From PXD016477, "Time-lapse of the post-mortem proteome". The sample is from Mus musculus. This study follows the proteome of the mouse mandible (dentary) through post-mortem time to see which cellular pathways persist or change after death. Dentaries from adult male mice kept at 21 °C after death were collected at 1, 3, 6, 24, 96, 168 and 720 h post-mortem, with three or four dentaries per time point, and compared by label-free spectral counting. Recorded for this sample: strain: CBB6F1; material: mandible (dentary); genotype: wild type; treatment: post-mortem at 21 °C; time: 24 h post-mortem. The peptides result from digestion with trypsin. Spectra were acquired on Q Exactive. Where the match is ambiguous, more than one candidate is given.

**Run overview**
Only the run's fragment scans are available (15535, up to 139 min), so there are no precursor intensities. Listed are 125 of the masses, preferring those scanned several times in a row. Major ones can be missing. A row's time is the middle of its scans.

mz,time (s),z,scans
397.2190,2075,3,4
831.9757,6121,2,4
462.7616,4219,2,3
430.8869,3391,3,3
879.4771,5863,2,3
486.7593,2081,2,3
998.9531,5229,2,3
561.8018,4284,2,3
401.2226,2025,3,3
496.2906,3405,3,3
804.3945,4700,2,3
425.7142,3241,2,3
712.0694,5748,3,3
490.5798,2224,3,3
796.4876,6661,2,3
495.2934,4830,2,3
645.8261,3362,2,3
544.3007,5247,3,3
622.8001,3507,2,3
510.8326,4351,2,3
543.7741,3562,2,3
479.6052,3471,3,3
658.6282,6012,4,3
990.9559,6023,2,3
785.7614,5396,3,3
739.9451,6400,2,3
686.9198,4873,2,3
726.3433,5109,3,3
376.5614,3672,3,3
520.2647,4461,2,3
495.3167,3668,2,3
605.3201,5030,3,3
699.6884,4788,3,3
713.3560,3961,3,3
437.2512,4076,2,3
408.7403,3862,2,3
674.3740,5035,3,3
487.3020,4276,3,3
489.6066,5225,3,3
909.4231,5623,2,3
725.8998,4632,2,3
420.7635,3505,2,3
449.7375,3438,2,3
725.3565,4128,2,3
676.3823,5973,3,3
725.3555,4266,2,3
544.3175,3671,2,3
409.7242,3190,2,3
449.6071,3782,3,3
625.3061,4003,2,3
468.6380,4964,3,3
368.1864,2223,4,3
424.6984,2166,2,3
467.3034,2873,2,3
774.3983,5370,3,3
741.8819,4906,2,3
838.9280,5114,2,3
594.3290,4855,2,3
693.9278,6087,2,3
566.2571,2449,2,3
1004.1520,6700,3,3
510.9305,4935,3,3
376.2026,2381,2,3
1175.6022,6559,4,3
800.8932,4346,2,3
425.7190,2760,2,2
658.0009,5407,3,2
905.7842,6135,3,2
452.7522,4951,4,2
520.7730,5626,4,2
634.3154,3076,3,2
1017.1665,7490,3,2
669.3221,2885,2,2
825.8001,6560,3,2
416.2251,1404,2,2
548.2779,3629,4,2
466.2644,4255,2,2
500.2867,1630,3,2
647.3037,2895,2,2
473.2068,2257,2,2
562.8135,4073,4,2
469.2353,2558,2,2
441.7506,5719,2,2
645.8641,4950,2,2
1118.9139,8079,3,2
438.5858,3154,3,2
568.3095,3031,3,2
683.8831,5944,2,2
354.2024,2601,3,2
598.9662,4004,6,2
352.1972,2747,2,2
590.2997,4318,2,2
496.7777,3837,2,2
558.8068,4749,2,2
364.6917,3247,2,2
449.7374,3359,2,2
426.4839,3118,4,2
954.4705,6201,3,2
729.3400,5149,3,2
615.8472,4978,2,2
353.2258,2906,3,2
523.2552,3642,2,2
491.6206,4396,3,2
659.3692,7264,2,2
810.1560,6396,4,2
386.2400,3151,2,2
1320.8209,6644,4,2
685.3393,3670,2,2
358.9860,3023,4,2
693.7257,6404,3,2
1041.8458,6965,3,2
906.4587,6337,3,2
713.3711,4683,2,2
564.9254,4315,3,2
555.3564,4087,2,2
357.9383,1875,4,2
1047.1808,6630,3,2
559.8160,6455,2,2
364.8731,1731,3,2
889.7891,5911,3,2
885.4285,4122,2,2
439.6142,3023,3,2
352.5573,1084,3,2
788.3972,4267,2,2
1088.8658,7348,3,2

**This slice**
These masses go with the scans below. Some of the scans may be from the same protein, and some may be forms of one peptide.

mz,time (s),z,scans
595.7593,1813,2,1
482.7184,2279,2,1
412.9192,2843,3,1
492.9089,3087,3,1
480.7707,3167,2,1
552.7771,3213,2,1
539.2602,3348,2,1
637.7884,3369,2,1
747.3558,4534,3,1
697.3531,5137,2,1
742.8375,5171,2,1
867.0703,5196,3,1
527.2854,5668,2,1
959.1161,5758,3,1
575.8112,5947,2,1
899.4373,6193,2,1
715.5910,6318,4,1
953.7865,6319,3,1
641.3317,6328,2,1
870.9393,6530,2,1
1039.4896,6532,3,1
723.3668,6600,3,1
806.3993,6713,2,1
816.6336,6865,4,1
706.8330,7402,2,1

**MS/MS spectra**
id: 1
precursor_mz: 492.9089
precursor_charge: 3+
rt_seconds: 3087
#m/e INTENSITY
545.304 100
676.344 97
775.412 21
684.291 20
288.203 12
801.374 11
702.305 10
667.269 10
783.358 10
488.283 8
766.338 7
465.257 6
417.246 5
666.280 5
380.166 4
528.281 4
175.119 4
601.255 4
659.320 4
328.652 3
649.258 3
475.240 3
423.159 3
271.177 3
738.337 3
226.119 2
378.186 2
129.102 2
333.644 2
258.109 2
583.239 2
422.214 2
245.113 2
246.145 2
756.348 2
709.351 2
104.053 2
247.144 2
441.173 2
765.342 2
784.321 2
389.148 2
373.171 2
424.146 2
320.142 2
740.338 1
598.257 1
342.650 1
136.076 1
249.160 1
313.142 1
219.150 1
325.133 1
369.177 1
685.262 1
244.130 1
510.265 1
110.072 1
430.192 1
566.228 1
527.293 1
Fragment assignments:
imm. M	104.05
y1	175.12
b2-H2O	226.12
b2	244.13
internal GAE	258.11
y2-NH3	271.18
y2	288.20
b7-H2O++	342.65
b3	373.17
internal MGAE	389.15
y3	417.25
b4	430.19
y4	488.28
y5-H2O	527.29
y5-NH3	528.28
y5	545.30
b6	601.26
y6-NH3	659.32
y6	676.34
b7-H2O	684.29
b7	702.31
y7	775.41
b8-H2O	783.36
b8	801.37
Sequence: DKEGNGTVMGAELR
Posterior probability: 80%
Other possibilities: DKEGNGTVMGAEIR, 15%
These differ only by I and L, which have the same mass.
From: Myosin light chain 1/3, skeletal muscle isoform (Myl1, P05977) (or a close relative)

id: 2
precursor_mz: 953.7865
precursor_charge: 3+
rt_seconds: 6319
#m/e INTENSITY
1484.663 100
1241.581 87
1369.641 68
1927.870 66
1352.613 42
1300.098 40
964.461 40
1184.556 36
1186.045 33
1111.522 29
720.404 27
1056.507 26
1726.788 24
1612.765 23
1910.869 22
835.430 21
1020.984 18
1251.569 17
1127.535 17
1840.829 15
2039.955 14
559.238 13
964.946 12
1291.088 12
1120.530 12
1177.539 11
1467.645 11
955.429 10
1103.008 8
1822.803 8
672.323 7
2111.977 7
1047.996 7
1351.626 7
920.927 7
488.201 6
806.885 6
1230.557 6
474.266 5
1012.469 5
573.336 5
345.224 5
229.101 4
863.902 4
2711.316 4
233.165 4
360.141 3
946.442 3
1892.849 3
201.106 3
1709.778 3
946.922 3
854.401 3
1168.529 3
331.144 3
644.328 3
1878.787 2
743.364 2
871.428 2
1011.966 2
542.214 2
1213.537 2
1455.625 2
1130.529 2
Fragment assignments:
internal PM-CO	201.11
internal PM	229.10
a2	233.17
internal MQA	331.14
y3	345.22
internal PMM	360.14
y4	474.27
internal PMMQ	488.20
internal PMMQA	559.24
y5	573.34
internal PMMQAI	672.32
y6	720.40
y14++	806.89
y7	835.43
y15++	863.90
y16++	920.93
y17-H2O++	955.43
y8	964.46
y18-H2O++	1011.97
y18-NH3++	1012.47
y18++	1020.98
y19-NH3++	1048.00
y19++	1056.51
y20-H2O++	1111.52
y20++	1120.53
y9	1127.54
y21-NH3++	1177.54
y10	1184.56
y21++	1186.05
b11-NH3	1230.56
y11	1241.58
y22++	1251.57
y23-H2O++	1291.09
y23++	1300.10
y12-H2O	1351.63
y12-NH3	1352.61
y12	1369.64
y13-NH3	1467.65
y13	1484.66
y14	1612.77
y15-NH3	1709.78
y15	1726.79
y16	1840.83
y17-NH3	1910.87
y17	1927.87
y19	2111.98
Sequence: FLPMMQAISNNKDQGGYEDFVEGLR
Posterior probability: 99%
From: Myosin light chain 1/3, skeletal muscle isoform (Myl1, P05977)

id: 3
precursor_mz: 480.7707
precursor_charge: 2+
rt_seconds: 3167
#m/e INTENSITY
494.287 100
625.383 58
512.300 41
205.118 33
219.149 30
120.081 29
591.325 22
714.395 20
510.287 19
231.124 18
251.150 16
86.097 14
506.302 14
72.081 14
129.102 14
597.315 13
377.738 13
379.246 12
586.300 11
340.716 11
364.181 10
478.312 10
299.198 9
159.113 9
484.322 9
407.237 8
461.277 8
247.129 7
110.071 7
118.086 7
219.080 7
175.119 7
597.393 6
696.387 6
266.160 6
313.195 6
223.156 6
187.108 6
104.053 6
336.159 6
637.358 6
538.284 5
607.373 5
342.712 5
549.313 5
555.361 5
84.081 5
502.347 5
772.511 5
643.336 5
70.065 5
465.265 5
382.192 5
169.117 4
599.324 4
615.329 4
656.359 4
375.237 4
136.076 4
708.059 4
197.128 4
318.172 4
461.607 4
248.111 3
Fragment assignments:
imm. V	72.08
imm. K-NH3	84.08
imm. L/I	86.10
imm. M	104.05
imm. H	110.07
y1	118.09
imm. F	120.08
y2-H2O	187.11
y2	205.12
internal MS	219.08
a2	219.15
internal HI-CO	223.16
internal HI	251.15
internal KH	266.16
b5++	313.20
y3	336.16
b3	375.24
internal KHI	379.25
internal HIM	382.19
y7++	407.24
internal VKHI	478.31
b4-H2O	494.29
internal KHIM	510.29
b4	512.30
y5	586.30
b5-H2O	607.37
b5	625.38
y6-H2O	696.39
y6	714.40
Sequence: FVKHIMSV
Posterior probability: 99%
From: Myosin light chain 1/3, skeletal muscle isoform (Myl1, P05977)

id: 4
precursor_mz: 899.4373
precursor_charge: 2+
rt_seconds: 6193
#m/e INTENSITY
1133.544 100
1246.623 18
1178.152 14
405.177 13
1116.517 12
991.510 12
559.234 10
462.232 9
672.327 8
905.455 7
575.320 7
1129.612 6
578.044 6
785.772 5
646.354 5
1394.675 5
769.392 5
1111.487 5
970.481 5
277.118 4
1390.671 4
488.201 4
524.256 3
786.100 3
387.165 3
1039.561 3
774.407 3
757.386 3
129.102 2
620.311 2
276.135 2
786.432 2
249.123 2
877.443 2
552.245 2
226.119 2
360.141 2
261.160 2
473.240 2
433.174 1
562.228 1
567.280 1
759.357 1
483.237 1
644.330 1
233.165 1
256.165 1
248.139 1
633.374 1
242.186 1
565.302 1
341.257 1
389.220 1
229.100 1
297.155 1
Fragment assignments:
y1-H2O	129.10
internal PM	229.10
internal QF-CO	248.14
a2	249.12
y2	261.16
internal QF	276.14
b2	277.12
internal PMM	360.14
b3-H2O	387.17
internal QFL	389.22
b3	405.18
y4	462.23
internal PMMQ	488.20
b4	552.25
internal PMMQA	559.23
y10++	567.28
y5	575.32
y6	646.35
y7-NH3	757.39
y7	774.41
y8	905.46
y10-NH3	1116.52
y10	1133.54
y11	1246.62
Sequence: FEQFLPMMQAISNNK
Posterior probability: 99%
From: Myosin light chain 1/3, skeletal muscle isoform (Myl1, P05977)

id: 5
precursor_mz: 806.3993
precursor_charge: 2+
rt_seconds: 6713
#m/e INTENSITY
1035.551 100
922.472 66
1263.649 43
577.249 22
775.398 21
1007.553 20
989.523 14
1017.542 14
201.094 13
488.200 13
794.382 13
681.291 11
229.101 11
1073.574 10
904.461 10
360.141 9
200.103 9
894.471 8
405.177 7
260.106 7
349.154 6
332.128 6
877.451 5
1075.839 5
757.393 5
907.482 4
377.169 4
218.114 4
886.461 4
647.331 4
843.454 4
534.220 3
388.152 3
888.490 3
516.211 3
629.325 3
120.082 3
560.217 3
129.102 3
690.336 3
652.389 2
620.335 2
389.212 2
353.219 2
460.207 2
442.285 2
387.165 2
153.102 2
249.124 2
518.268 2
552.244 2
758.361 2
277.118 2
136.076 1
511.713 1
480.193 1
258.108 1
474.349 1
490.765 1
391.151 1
Fragment assignments:
imm. F	120.08
y2-H2O	200.10
y2	218.11
internal PM	229.10
internal EF-CO	249.12
internal EQ	258.11
internal MQ	260.11
internal EF	277.12
y3-NH3	332.13
y3	349.15
b3-H2O	353.22
internal PMM	360.14
internal FEQ-H2O	387.17
internal MMQ	391.15
internal FEQ	405.18
y4	480.19
internal PMMQ	488.20
internal EFEQ	534.22
internal FEQF	552.24
y5-NH3	560.22
y5	577.25
b5-H2O	629.33
y6	690.34
b6-H2O	757.39
b6	775.40
a7	894.47
b7-H2O	904.46
b7	922.47
a8	1007.55
b8-H2O	1017.54
b8	1035.55
b10	1263.65
Sequence: KIEFEQFLPMMQA
Posterior probability: 99%
From: Myosin light chain 1/3, skeletal muscle isoform (Myl1, P05977)

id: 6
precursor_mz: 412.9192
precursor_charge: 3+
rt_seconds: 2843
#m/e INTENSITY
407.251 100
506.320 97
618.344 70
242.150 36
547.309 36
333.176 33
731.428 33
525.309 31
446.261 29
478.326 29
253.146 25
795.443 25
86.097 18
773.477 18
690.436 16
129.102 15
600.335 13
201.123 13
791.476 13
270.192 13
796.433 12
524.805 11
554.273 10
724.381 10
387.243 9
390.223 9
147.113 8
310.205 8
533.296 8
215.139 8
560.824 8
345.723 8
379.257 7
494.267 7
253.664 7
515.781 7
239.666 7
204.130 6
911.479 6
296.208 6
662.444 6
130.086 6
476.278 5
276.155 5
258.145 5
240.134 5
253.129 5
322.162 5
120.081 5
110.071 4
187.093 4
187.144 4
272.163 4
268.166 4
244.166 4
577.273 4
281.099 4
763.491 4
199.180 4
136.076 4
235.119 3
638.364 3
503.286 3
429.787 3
Fragment assignments:
imm. L/I	86.10
imm. H	110.07
y1-H2O	129.10
y1-NH3	130.09
y1	147.11
internal TL-CO	187.14
b3++	204.13
internal TL	215.14
b4++	253.66
y2-H2O	258.15
b2	270.19
y2	276.16
b5++	310.21
y3	333.18
b6++	345.72
a3	379.26
b7-H2O++	387.24
b3-NH3	390.22
b3	407.25
y4	446.26
a4	478.33
b4	506.32
y5	547.31
y6-H2O	600.34
y6	618.34
a6	662.44
b6	690.44
y7	731.43
b7-H2O	773.48
Sequence: LRHVLATLGEK
Posterior probability: 99%
From: Myosin light chain 1/3, skeletal muscle isoform (Myl1, P05977) (or a close relative)

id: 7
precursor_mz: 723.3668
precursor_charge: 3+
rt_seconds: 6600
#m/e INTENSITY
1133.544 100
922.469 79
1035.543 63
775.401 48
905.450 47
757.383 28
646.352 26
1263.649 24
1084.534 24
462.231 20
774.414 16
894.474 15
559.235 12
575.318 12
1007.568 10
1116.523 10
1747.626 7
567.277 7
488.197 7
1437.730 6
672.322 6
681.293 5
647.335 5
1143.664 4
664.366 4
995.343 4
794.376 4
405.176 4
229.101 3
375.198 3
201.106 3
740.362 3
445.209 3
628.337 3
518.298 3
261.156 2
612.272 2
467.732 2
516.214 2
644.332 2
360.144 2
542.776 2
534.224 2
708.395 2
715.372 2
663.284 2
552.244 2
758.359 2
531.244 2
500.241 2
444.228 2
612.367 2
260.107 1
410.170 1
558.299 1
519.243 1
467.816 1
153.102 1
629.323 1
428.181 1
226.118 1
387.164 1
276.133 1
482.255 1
Relative to scan 4, this peptide measures about 370.22 Da heavier. Recurring here: scan 4's y2, y4, y5, y6, y7, y8, y10 and y10++. Shifted by that mass: that scan's b2 to 647.34 (b5 here), b3 to 775.40 (b6 here), b4 to 922.47 (b7 here).
Fragment assignments:
internal PM-CO	201.11
internal PM	229.10
internal MQ	260.11
y2	261.16
internal QF	276.13
internal PMM	360.14
y3	375.20
internal FEQ-H2O	387.16
internal FEQ	405.18
internal MQAI	444.23
y4-NH3	445.21
y4	462.23
internal PMMQ	488.20
b4	518.30
internal IEFE	519.24
internal EFEQ	534.22
internal FEQF	552.24
internal PMMQA	559.24
y10++	567.28
y5	575.32
y6-H2O	628.34
b5-H2O	629.32
y6	646.35
b5	647.34
internal PMMQAI	672.32
b6-H2O	757.38
y7	774.41
b6	775.40
a7	894.47
y8	905.45
b7	922.47
b8	1035.54
y10-NH3	1116.52
y10	1133.54
b10	1263.65
Sequence: KIEFEQFLPMMQAISNNK
Posterior probability: 99%
From: Myosin light chain 1/3, skeletal muscle isoform (Myl1, P05977)

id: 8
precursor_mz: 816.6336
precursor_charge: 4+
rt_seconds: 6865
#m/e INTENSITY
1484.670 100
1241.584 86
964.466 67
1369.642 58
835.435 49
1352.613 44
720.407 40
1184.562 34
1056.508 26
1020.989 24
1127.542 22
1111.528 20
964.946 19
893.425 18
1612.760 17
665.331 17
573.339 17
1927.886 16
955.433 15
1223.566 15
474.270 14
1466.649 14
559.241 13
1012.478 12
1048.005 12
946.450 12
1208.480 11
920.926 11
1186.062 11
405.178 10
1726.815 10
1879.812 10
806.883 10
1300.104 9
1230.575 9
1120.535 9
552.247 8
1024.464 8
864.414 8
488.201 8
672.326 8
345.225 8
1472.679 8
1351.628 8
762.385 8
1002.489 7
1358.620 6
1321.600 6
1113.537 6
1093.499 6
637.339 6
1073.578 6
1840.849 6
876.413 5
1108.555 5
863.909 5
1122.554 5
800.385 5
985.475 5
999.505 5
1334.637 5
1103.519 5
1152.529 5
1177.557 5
Relative to scan 2, the neutral mass is about 404.17 Da heavier. The peaks in common include that scan's y16, y16++, y17, y18++, y19++, y20++, y21++ and y23++.
Fragment assignments:
y3	345.23
b3	405.18
y4	474.27
internal PMMQ	488.20
b4	552.25
internal PMMQA	559.24
y5	573.34
a5	637.34
b5	665.33
internal PMMQAI	672.33
y6	720.41
b6	762.39
y14++	806.88
y7	835.44
y15++	863.91
y15++ M+1	864.41
b7	893.43
y16++	920.93
y17-H2O++	955.43
y18-NH3++	1012.48
y18++	1020.99
b8	1024.46
y19++	1056.51
y20-H2O++	1111.53
y20++	1120.54
y9	1127.54
b9	1152.53
y10	1184.56
y21++	1186.06
b10	1223.57
y11	1241.58
y23++	1300.10
y12-H2O	1351.63
y12-NH3	1352.61
y12	1369.64
y13-H2O	1466.65
y13	1484.67
y14	1612.76
y15	1726.82
y16	1840.85
y17	1927.89
Sequence: FEQFLPMMQAISNNKDQGGYEDFVEGLR
Posterior probability: 99%
From: Myosin light chain 1/3, skeletal muscle isoform (Myl1, P05977)

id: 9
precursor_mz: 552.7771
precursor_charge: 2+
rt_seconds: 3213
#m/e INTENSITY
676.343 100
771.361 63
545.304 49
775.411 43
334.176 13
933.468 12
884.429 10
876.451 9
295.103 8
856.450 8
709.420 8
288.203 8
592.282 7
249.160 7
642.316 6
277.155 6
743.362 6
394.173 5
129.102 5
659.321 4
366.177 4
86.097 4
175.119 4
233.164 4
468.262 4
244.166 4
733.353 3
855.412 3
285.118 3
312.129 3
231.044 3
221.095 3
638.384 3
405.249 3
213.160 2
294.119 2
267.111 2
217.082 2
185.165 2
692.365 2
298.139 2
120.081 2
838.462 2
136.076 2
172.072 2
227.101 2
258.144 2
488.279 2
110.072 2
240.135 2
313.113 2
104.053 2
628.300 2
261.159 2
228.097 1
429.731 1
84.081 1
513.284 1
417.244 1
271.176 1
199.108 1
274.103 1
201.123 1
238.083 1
Fragment assignments:
imm. L/I	86.10
imm. M	104.05
b2	172.07
y1	175.12
internal TV	201.12
internal GTV-H2O	240.14
internal GTV	258.14
y2-NH3	271.18
y2	288.20
b4-H2O	312.13
b4-NH3	313.11
y3	417.24
y8-H2O++	429.73
y4	488.28
y5	545.30
y6-NH3	659.32
y6	676.34
y7	775.41
y8	876.45
Sequence: GNGTVMGAELR
Posterior probability: 80%
Other possibilities: GNGTVMGAEIR, 15%
These differ only by I and L, which have the same mass.
From: Myosin light chain 1/3, skeletal muscle isoform (Myl1, P05977) (or a close relative)

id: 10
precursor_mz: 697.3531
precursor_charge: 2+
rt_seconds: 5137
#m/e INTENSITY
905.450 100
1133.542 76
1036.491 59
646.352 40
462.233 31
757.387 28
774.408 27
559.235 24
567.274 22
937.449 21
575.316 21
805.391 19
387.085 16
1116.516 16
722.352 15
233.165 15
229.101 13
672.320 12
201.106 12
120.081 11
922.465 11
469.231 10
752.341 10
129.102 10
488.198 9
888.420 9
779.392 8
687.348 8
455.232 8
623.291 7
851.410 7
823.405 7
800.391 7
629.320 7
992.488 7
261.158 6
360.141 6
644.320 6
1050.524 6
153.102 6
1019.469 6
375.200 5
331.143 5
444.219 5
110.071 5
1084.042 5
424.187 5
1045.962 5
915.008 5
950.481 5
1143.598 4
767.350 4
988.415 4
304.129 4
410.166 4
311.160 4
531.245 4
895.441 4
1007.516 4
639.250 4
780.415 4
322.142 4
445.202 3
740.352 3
Compared with scan 4, this peptide measures about 404.17 Da lighter. Shared peaks include scan 4's y4, y5, y6, y7, y8 and y10++.
Fragment assignments:
imm. F	120.08
y1-H2O	129.10
internal PM-CO	201.11
internal PM	229.10
a2	233.17
b2	261.16
internal MQA	331.14
internal PMM	360.14
y3	375.20
y4-H2O	444.22
y4-NH3	445.20
y4	462.23
internal PMMQ	488.20
internal PMMQA	559.24
y10++	567.27
y5	575.32
y6-NH3	629.32
y6	646.35
internal PMMQAI	672.32
y7-NH3	757.39
y7	774.41
y8-NH3	888.42
y8	905.45
y9-NH3	1019.47
y9	1036.49
b10-NH3	1116.52
b10	1133.54
Sequence: FLPMMQAISNNK
Posterior probability: 99%
From: Myosin light chain 1/3, skeletal muscle isoform (Myl1, P05977)

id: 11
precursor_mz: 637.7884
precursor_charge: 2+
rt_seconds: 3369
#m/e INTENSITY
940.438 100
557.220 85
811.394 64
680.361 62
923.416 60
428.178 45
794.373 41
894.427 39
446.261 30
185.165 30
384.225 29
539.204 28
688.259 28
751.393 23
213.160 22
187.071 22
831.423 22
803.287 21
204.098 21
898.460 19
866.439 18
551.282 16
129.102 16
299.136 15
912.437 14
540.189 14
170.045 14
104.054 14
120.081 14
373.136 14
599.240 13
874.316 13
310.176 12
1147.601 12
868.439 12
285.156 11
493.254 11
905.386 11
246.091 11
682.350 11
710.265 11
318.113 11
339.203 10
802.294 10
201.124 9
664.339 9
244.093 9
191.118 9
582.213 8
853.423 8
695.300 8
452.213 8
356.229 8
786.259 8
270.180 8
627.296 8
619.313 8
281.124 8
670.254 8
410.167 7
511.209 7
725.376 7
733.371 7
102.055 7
Fragment assignments:
imm. E	102.06
imm. M	104.05
a2	185.17
y2-NH3	187.07
y2	204.10
b2	213.16
b3	270.18
internal NPS-H2O	281.12
internal LGN	285.16
internal NPS	299.14
y3-NH3	318.11
a4	356.23
internal NEE	373.14
b4	384.23
internal PSNE	428.18
b6-NH3	551.28
internal PSNEE	557.22
b7-H2O	664.34
b7	682.35
internal PSNEEM	688.26
b8-NH3	794.37
b8	811.39
a9	912.44
b9-NH3	923.42
b9	940.44
Sequence: VLGNPSNEEMNA
Posterior probability: 99%
From: Myosin light chain 1/3, skeletal muscle isoform (Myl1, P05977)

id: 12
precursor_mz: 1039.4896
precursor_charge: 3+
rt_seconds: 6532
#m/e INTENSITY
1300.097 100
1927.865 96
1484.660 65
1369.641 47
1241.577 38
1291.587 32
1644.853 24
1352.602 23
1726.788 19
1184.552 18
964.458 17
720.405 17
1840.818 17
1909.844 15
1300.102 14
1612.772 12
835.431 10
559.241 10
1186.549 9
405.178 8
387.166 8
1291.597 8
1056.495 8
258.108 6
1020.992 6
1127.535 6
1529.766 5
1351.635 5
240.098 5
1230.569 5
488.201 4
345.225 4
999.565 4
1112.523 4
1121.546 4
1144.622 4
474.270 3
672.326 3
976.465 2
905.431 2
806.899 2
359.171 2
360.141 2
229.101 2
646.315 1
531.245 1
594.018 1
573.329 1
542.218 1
Against scan 8, this peptide measures about 147.06 Da lighter. Shared peaks include that scan's y14, y14++, y15, y16, y17, y18++, y19++ and y23++.
Fragment assignments:
internal PM	229.10
b2-H2O	240.10
b2	258.11
y3	345.23
internal PMM	360.14
b3-H2O	387.17
b3	405.18
y4	474.27
internal PMMQ	488.20
y5	573.33
y6	720.41
y14++	806.90
y7	835.43
y8	964.46
y18++	1020.99
y19++	1056.50
y9	1127.54
y10	1184.55
y11	1241.58
y23-NH3++	1291.59
y23++	1300.10
y12-H2O	1351.64
y12-NH3	1352.60
y12	1369.64
y13	1484.66
y14	1612.77
y15	1726.79
y16	1840.82
y17-H2O	1909.84
y17	1927.87
Sequence: EQFLPMMQAISNNKDQGGYEDFVEGLR
Posterior probability: 99%
From: Myosin light chain 1/3, skeletal muscle isoform (Myl1, P05977)

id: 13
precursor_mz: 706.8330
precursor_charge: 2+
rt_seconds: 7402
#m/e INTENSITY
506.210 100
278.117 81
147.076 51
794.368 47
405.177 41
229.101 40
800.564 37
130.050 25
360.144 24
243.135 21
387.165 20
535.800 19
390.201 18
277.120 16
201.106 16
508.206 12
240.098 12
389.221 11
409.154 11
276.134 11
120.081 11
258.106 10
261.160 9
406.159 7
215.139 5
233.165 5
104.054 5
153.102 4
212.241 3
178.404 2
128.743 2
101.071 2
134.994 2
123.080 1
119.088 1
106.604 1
Fragment assignments:
imm. Q	101.07
imm. M	104.05
imm. F	120.08
y1-NH3	130.05
y1	147.08
internal PM-CO	201.11
a2	215.14
internal PM	229.10
internal FL-CO	233.17
internal EQ-H2O	240.10
b2	243.14
internal EQ	258.11
internal FL	261.16
internal QF	276.13
internal EF	277.12
y2	278.12
internal FEQ-H2O	387.17
internal QFL	389.22
b3	390.20
internal FEQ	405.18
internal EFE	406.16
y3	409.15
y4	506.21
b6	794.37
Sequence: IEFEQFLPMMQ
Posterior probability: 99%
From: Myosin light chain 1/3, skeletal muscle isoform (Myl1, P05977)

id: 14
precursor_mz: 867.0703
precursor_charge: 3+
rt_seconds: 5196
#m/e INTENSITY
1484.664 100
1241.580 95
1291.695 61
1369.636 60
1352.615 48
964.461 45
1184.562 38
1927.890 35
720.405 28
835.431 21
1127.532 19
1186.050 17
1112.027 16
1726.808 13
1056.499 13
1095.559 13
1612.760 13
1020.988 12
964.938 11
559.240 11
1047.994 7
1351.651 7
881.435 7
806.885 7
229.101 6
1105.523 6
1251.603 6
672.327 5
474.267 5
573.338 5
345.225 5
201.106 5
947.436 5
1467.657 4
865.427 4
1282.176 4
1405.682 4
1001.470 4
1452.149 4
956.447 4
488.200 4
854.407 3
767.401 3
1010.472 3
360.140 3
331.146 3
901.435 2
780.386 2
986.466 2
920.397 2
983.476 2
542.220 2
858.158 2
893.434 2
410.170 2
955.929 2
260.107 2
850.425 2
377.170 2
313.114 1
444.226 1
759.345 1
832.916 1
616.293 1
Relative to scan 2, this peptide measures about 260.15 Da lighter. Shared peaks include that scan's y13, y14, y14++, y15, y17, y18++, y19++ and y21++.
Fragment assignments:
a2	201.11
b2	229.10
internal MQ	260.11
internal MQA	331.15
y3	345.23
b3	360.14
internal MQAI	444.23
y4	474.27
b4	488.20
b5-NH3	542.22
b5	559.24
y5	573.34
b6	672.33
y6	720.41
b7	759.35
y14++	806.89
y7	835.43
y8-NH3	947.44
y17-NH3++	955.93
y8	964.46
y18++	1020.99
y19-NH3++	1047.99
y19++	1056.50
y20-NH3++	1112.03
y9	1127.53
y10	1184.56
y21++	1186.05
y11	1241.58
y12-NH3	1352.62
y12	1369.64
y13-NH3	1467.66
y13	1484.66
y14	1612.76
y15	1726.81
y17	1927.89
Sequence: PMMQAISNNKDQGGYEDFVEGLR
Posterior probability: 99%
From: Myosin light chain 1/3, skeletal muscle isoform (Myl1, P05977)

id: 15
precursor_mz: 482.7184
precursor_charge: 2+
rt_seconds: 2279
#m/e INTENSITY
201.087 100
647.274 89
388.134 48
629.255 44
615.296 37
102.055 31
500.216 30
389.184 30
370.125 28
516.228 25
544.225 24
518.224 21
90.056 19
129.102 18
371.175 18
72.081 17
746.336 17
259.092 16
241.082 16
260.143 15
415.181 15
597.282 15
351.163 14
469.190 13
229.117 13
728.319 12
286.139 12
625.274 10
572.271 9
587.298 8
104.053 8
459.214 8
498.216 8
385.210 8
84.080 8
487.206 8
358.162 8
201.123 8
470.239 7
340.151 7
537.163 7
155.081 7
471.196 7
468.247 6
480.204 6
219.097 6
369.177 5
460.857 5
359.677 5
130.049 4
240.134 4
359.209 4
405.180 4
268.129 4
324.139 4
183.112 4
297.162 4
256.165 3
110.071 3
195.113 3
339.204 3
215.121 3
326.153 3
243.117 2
Fragment assignments:
imm. V	72.08
imm. K-NH3	84.08
y1	90.06
imm. E	102.06
imm. M	104.05
y2-H2O	201.09
internal EV-CO	201.12
y2	219.10
internal EV	229.12
internal EE-H2O	241.08
b2-NH3	243.12
internal EE	259.09
b2	260.14
b5++	324.14
internal EEV-H2O	340.15
internal EEV	358.16
internal EEE-H2O	370.13
b3-H2O	371.18
internal EEE	388.13
b3	389.18
internal EEEV	487.21
b4-H2O	500.22
internal KEEE	516.23
b4	518.22
b5-H2O	629.26
b5	647.27
b6-H2O	728.32
b6	746.34
Sequence: MKEEEVEA
Posterior probability: 99%
From: Myosin light chain 1/3, skeletal muscle isoform (Myl1, P05977)

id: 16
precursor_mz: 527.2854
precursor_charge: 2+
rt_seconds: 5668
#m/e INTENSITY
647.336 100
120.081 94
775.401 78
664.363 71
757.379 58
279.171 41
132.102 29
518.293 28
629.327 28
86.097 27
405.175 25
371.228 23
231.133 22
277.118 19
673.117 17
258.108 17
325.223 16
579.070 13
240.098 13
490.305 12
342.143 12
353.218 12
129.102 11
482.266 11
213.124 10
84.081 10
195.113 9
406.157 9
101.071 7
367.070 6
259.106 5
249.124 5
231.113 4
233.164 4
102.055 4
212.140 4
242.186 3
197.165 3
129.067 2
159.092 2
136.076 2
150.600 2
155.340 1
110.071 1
Relative to scan 7, the neutral mass is about 1114.52 Da lighter. Shared peaks include that scan's b4, b5 and b6.
Fragment assignments:
imm. K-NH3	84.08
imm. L/I	86.10
imm. Q	101.07
imm. E	102.06
imm. F	120.08
y1	132.10
internal EQ-H2O	240.10
b2	242.19
internal EF-CO	249.12
internal EQ	258.11
internal EF-H2O	259.11
internal EF	277.12
y2	279.17
b3-H2O	353.22
b3	371.23
internal FEQ	405.18
internal EFE	406.16
a4	490.31
b4	518.29
b5-H2O	629.33
b5	647.34
b6-H2O	757.38
b6	775.40
Sequence: KIEFEQFL
Posterior probability: 99%
From: Myosin light chain 1/3, skeletal muscle isoform (Myl1, P05977)

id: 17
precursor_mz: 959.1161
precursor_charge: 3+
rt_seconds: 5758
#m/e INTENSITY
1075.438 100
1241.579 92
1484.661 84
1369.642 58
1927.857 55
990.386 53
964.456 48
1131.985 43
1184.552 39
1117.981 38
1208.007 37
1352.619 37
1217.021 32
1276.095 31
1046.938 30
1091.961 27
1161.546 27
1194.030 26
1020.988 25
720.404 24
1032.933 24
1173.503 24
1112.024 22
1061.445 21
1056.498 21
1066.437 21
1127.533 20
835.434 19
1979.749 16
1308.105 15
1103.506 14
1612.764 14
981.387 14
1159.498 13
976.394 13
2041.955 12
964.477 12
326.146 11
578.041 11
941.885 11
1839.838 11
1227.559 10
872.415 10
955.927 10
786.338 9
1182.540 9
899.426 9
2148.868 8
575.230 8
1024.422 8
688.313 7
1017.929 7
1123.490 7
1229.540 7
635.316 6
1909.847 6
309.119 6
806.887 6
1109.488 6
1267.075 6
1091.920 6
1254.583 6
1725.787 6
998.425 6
Fragment assignments:
internal PMM[+15.9949]QA	575.23
internal PMM[+15.9949]QAI	688.31
y6	720.40
y14++	806.89
y7	835.43
y17-NH3++	955.93
y17++	964.46
y8	964.48
y18++	1020.99
y19++	1056.50
y20-NH3++	1112.02
y9	1127.53
y10	1184.55
y21++	1194.03
y11	1241.58
y23-CH4SO++	1276.10
y23++	1308.11
y12-NH3	1352.62
y12	1369.64
y13	1484.66
y14	1612.76
y17-H2O	1909.85
y17	1927.86
Sequence: FLPMM[+15.9949]QAISNNKDQGGYEDFVEGLR
Posterior probability: 45%
Other possibilities: FLPM[+15.9949]MQAISNNKDQGGYEDFVEGLR, 40%; FLP[+15.9949]MMQAISNNKDQGGYEDFVEGLR, 15%
The fragments leave the site open.
From: Myosin light chain 1/3, skeletal muscle isoform (Myl1, P05977)

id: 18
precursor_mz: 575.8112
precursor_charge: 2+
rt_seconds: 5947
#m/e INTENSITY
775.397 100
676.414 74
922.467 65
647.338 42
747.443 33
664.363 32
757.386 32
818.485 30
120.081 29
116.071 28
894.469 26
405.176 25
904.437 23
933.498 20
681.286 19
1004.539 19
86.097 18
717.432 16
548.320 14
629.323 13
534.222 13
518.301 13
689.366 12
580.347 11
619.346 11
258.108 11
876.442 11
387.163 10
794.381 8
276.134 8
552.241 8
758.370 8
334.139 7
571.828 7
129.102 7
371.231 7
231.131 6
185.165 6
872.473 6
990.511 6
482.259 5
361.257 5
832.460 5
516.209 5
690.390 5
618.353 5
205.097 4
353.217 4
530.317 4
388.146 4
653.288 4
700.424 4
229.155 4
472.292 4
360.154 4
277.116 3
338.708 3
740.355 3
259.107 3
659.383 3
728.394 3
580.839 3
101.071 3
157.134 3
Relative to scan 16, the neutral mass is about 97.05 Da heavier. The peaks in common include scan 16's b3, b4, b5 and b6. Moved by the same mass: scan 16's y1 to 229.16 (y2 here).
Fragment assignments:
imm. L/I	86.10
imm. Q	101.07
y1	116.07
imm. F	120.08
y2	229.16
b3-H2O	353.22
b3	371.23
internal FEQ	405.18
b4	518.30
internal EFEQ	534.22
a5	619.35
b5-H2O	629.32
b5	647.34
b6-H2O	757.39
b6-NH3	758.37
b6	775.40
a7	894.47
b7	922.47
Sequence: KIEFEQFLP
Posterior probability: 99%
From: Myosin light chain 1/3, skeletal muscle isoform (Myl1, P05977)

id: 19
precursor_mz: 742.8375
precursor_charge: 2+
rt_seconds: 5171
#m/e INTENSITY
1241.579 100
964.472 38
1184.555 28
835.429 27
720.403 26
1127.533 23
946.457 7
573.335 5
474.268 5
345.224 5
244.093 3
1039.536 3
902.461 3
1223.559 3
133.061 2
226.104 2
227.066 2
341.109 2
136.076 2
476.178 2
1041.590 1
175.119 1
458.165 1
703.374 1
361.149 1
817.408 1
Relative to scan 14, the neutral mass is about 1114.53 Da lighter. Shared peaks include scan 14's y4, y5, y6, y7, y8, y9, y10 and y11.
Fragment assignments:
imm. Y	136.08
y1	175.12
b2-NH3	227.07
b2	244.09
b4-NH3	341.11
y3	345.22
y4	474.27
y5	573.34
y6-NH3	703.37
y6	720.40
y7	835.43
y8-H2O	946.46
y8	964.47
y9	1127.53
y10	1184.56
y11-H2O	1223.56
y11	1241.58
Sequence: DQGGYEDFVEGLR
Posterior probability: 99%
From: Myosin light chain 1/3, skeletal muscle isoform (Myl1, P05977)

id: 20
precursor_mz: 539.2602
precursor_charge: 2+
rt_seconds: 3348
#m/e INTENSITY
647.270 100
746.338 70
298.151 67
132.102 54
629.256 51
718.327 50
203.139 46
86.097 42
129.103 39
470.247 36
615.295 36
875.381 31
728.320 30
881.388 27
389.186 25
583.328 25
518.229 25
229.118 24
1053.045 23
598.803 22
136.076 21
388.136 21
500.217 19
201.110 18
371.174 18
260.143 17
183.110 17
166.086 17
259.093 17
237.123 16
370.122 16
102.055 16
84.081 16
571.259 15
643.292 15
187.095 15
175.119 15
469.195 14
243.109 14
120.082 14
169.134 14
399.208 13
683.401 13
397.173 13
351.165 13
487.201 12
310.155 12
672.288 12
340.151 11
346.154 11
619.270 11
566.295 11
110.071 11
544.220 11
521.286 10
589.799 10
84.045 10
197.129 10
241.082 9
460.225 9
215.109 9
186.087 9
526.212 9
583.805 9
Against scan 15, this peptide measures about 113.08 Da heavier. Recurring here: that scan's b2, b3, b4, b5 and b6. Shifted by that mass: that scan's y1 to 203.14 (y2 here).
Fragment assignments:
imm. E-H2O	84.05
imm. K-NH3	84.08
imm. L/I	86.10
imm. E	102.06
y1	132.10
y2	203.14
b2	260.14
internal EEE-H2O	370.12
b3-H2O	371.17
internal EEE	388.14
b3	389.19
internal EEEV	487.20
b4-H2O	500.22
b4	518.23
b5-H2O	629.26
b5	647.27
b6	746.34
b7	875.38
Sequence: MKEEEVEAL
Posterior probability: 99%
From: Myosin light chain 1/3, skeletal muscle isoform (Myl1, P05977)

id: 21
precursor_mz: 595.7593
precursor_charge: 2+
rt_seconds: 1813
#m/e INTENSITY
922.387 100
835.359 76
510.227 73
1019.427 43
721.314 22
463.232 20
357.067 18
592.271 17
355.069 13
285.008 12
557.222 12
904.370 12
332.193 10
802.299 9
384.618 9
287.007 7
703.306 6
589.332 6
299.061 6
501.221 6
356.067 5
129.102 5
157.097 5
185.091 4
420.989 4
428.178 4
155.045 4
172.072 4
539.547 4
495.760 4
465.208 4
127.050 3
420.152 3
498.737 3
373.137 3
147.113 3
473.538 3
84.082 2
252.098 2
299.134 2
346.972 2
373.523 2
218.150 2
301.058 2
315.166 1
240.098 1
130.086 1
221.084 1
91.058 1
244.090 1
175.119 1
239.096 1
Fragment assignments:
imm. K-NH3	84.08
y1-H2O	129.10
y1-NH3	130.09
y1	147.11
b2-NH3	155.05
internal PS-CO	157.10
b2	172.07
internal PS	185.09
y2	218.15
internal NE	244.09
b3-NH3	252.10
internal NPS	299.13
y3-NH3	315.17
y3	332.19
internal NEE	373.14
internal PSNE	428.18
y4	463.23
y9-H2O++	501.22
y9++	510.23
internal PSNEE	557.22
y5	592.27
y6-H2O	703.31
y6	721.31
y7	835.36
y8-H2O	904.37
y8	922.39
y9	1019.43
Sequence: GNPSNEEMNAK
Posterior probability: 99%
From: Myosin light chain 1/3, skeletal muscle isoform (Myl1, P05977)

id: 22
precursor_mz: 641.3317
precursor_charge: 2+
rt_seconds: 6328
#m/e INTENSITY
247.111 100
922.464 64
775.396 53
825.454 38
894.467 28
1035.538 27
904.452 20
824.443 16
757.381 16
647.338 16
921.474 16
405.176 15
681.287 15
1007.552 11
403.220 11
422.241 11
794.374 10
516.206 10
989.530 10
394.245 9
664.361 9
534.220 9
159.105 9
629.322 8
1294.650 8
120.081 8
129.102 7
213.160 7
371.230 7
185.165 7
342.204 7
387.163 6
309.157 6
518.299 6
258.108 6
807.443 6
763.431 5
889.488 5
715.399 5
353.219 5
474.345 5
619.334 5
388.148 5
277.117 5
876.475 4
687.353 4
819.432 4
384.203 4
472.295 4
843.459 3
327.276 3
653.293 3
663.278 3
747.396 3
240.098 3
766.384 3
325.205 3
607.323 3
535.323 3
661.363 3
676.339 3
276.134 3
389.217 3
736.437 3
Against scan 18, this peptide measures about 131.04 Da heavier. Recurring here: scan 18's b3, b4, b5, b6 and b7. Shifted by that mass: scan 18's y1 to 247.11 (y2 here).
Fragment assignments:
imm. F	120.08
internal EQ-H2O	240.10
y2	247.11
internal EQ	258.11
internal QF	276.13
internal EF	277.12
b3-H2O	353.22
b3	371.23
internal FEQ-H2O	387.16
internal QFL	389.22
internal FEQ	405.18
b4	518.30
internal EFEQ	534.22
b5-H2O	629.32
b5	647.34
b6-H2O	757.38
b6	775.40
a7	894.47
b7-H2O	904.45
b7	922.46
a8	1007.55
b8	1035.54
Sequence: KIEFEQFLPM
Posterior probability: 99%
From: Myosin light chain 1/3, skeletal muscle isoform (Myl1, P05977)

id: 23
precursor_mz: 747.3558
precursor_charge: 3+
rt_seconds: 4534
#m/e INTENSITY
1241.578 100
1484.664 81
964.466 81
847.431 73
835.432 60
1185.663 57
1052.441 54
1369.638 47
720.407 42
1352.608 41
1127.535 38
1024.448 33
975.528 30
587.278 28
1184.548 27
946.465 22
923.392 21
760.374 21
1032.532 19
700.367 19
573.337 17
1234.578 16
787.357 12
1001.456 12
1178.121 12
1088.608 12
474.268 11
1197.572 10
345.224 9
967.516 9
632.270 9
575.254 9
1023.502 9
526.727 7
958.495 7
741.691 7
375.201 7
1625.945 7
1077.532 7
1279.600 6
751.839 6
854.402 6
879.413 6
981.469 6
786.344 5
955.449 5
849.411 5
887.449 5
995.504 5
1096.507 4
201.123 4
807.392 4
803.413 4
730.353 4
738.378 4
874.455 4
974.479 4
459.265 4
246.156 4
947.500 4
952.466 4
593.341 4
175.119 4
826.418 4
Compared with scan 14, this peptide measures about 359.14 Da lighter. The peaks in common include scan 14's y6, y7, y8, y9, y10, y11, y12 and y13.
Fragment assignments:
y1	175.12
internal IS	201.12
y3	345.22
y4	474.27
y5	573.34
y6	720.41
y7	835.43
b8-NH3	854.40
y8-H2O	946.47
y8	964.47
b9-H2O	981.47
b11-NH3	1096.51
y9	1127.54
y10	1184.55
y11	1241.58
y12-NH3	1352.61
y12	1369.64
y13	1484.66
Sequence: QAISNNKDQGGYEDFVEGLR
Posterior probability: 99%
From: Myosin light chain 1/3, skeletal muscle isoform (Myl1, P05977)

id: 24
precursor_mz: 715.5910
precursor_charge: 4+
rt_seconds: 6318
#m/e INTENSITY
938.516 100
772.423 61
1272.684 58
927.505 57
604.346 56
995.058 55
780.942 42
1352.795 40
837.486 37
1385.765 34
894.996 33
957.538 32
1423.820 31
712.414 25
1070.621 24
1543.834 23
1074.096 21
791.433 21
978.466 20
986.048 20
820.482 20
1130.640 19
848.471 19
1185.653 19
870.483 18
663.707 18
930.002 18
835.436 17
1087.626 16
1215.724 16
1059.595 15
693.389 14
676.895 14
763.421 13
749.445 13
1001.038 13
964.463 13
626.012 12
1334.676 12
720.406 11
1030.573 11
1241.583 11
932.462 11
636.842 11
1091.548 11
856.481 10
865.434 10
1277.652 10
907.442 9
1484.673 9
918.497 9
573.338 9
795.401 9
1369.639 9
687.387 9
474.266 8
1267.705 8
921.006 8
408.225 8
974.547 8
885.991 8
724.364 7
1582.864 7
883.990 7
Same neutral mass as scan 2, at another charge and at about the same time. Recurring here: scan 2's y4, y5, y6, y7, y8, y11, y12 and y13.
Fragment assignments:
y4	474.27
y5	573.34
y6	720.41
y7	835.44
b8	932.46
y8	964.46
y11	1241.58
y12	1369.64
y13	1484.67
Sequence: FLPMMQAISNNKDQGGYEDFVEGLR
Posterior probability: 90%
From: Myosin light chain 1/3, skeletal muscle isoform (Myl1, P05977)

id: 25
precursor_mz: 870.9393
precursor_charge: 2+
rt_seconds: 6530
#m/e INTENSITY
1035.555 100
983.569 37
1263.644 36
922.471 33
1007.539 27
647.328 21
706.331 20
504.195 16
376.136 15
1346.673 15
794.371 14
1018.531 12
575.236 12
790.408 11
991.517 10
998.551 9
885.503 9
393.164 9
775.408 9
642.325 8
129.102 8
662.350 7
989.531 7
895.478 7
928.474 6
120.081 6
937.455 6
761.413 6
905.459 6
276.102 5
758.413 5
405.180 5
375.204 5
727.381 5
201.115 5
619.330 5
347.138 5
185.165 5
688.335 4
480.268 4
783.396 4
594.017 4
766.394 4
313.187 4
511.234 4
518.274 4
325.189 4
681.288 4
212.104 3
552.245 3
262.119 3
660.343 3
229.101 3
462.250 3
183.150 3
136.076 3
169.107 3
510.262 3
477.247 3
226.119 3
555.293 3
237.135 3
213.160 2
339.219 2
Relative to scan 5, the neutral mass is about 129.08 Da heavier. The peaks in common include scan 5's b6, b7, b8 and b10. Moved by the same mass: that scan's y5 to 706.33 (y6 here).
Fragment assignments:
imm. F	120.08
y3-H2O	313.19
internal M[+15.9949]QA	347.14
internal PMM[+15.9949]	376.14
internal FEQ	405.18
internal PMM[+15.9949]Q	504.20
b8++	518.27
internal FEQF	552.25
internal PMM[+15.9949]QA	575.24
b5	647.33
y6	706.33
b6	775.41
b7	922.47
b8-NH3	1018.53
b8	1035.56
b10	1263.64
Sequence: KIEFEQFLPMM[+15.9949]QAI
Posterior probability: 65%
Other possibilities: anything else, 35%
From: Myosin light chain 1/3, skeletal muscle isoform (Myl1, P05977), if the peptide is right

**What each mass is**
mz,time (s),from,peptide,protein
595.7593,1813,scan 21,GNPSNEEMNAK,Myl1
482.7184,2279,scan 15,MKEEEVEA,Myl1
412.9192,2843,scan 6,LRHVLATLGEK,Myl1 (or a close relative)
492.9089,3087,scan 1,DKEGNGTVMGAELR (I or L uncertain),Myl1 (or a close relative)
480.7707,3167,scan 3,FVKHIMSV,Myl1
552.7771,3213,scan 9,GNGTVMGAELR (I or L uncertain),Myl1 (or a close relative)
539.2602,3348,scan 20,MKEEEVEAL,Myl1
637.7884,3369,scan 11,VLGNPSNEEMNA,Myl1
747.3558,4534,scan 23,QAISNNKDQGGYEDFVEGLR,Myl1
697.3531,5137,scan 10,FLPMMQAISNNK,Myl1
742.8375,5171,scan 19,DQGGYEDFVEGLR,Myl1
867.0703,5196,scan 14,PMMQAISNNKDQGGYEDFVEGLR,Myl1
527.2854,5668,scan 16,KIEFEQFL,Myl1
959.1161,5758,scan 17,FLPMM[+15.9949]QAISNNKDQGGYEDFVEGLR (site uncertain),Myl1
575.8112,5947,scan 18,KIEFEQFLP,Myl1
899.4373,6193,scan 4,FEQFLPMMQAISNNK,Myl1
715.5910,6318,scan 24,FLPMMQAISNNKDQGGYEDFVEGLR,Myl1
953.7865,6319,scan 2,FLPMMQAISNNKDQGGYEDFVEGLR,Myl1
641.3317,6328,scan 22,KIEFEQFLPM,Myl1
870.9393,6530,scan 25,KIEFEQFLPMM[+15.9949]QAI (uncertain),"Myl1, if the peptide is right"
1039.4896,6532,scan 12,EQFLPMMQAISNNKDQGGYEDFVEGLR,Myl1
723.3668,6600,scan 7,KIEFEQFLPMMQAISNNK,Myl1
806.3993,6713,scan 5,KIEFEQFLPMMQA,Myl1
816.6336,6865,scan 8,FEQFLPMMQAISNNKDQGGYEDFVEGLR,Myl1
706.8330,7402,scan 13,IEFEQFLPMMQ,Myl1

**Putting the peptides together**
- Scans 1, 2, 3, 4, 5, 6, 7, 8, 9, 10, 11, 12, 13, 14, 15, 16, 17, 18, 19, 20, 21, 22, 23 and 24: 22 peptides of Myosin light chain 1/3, skeletal muscle isoform (Myl1, P05977). These scans cover residues 88-131, 134-165 and 181-188 of its 188 residues. 3 of the peptides could also come from a close relative. Scan 25 may belong here too.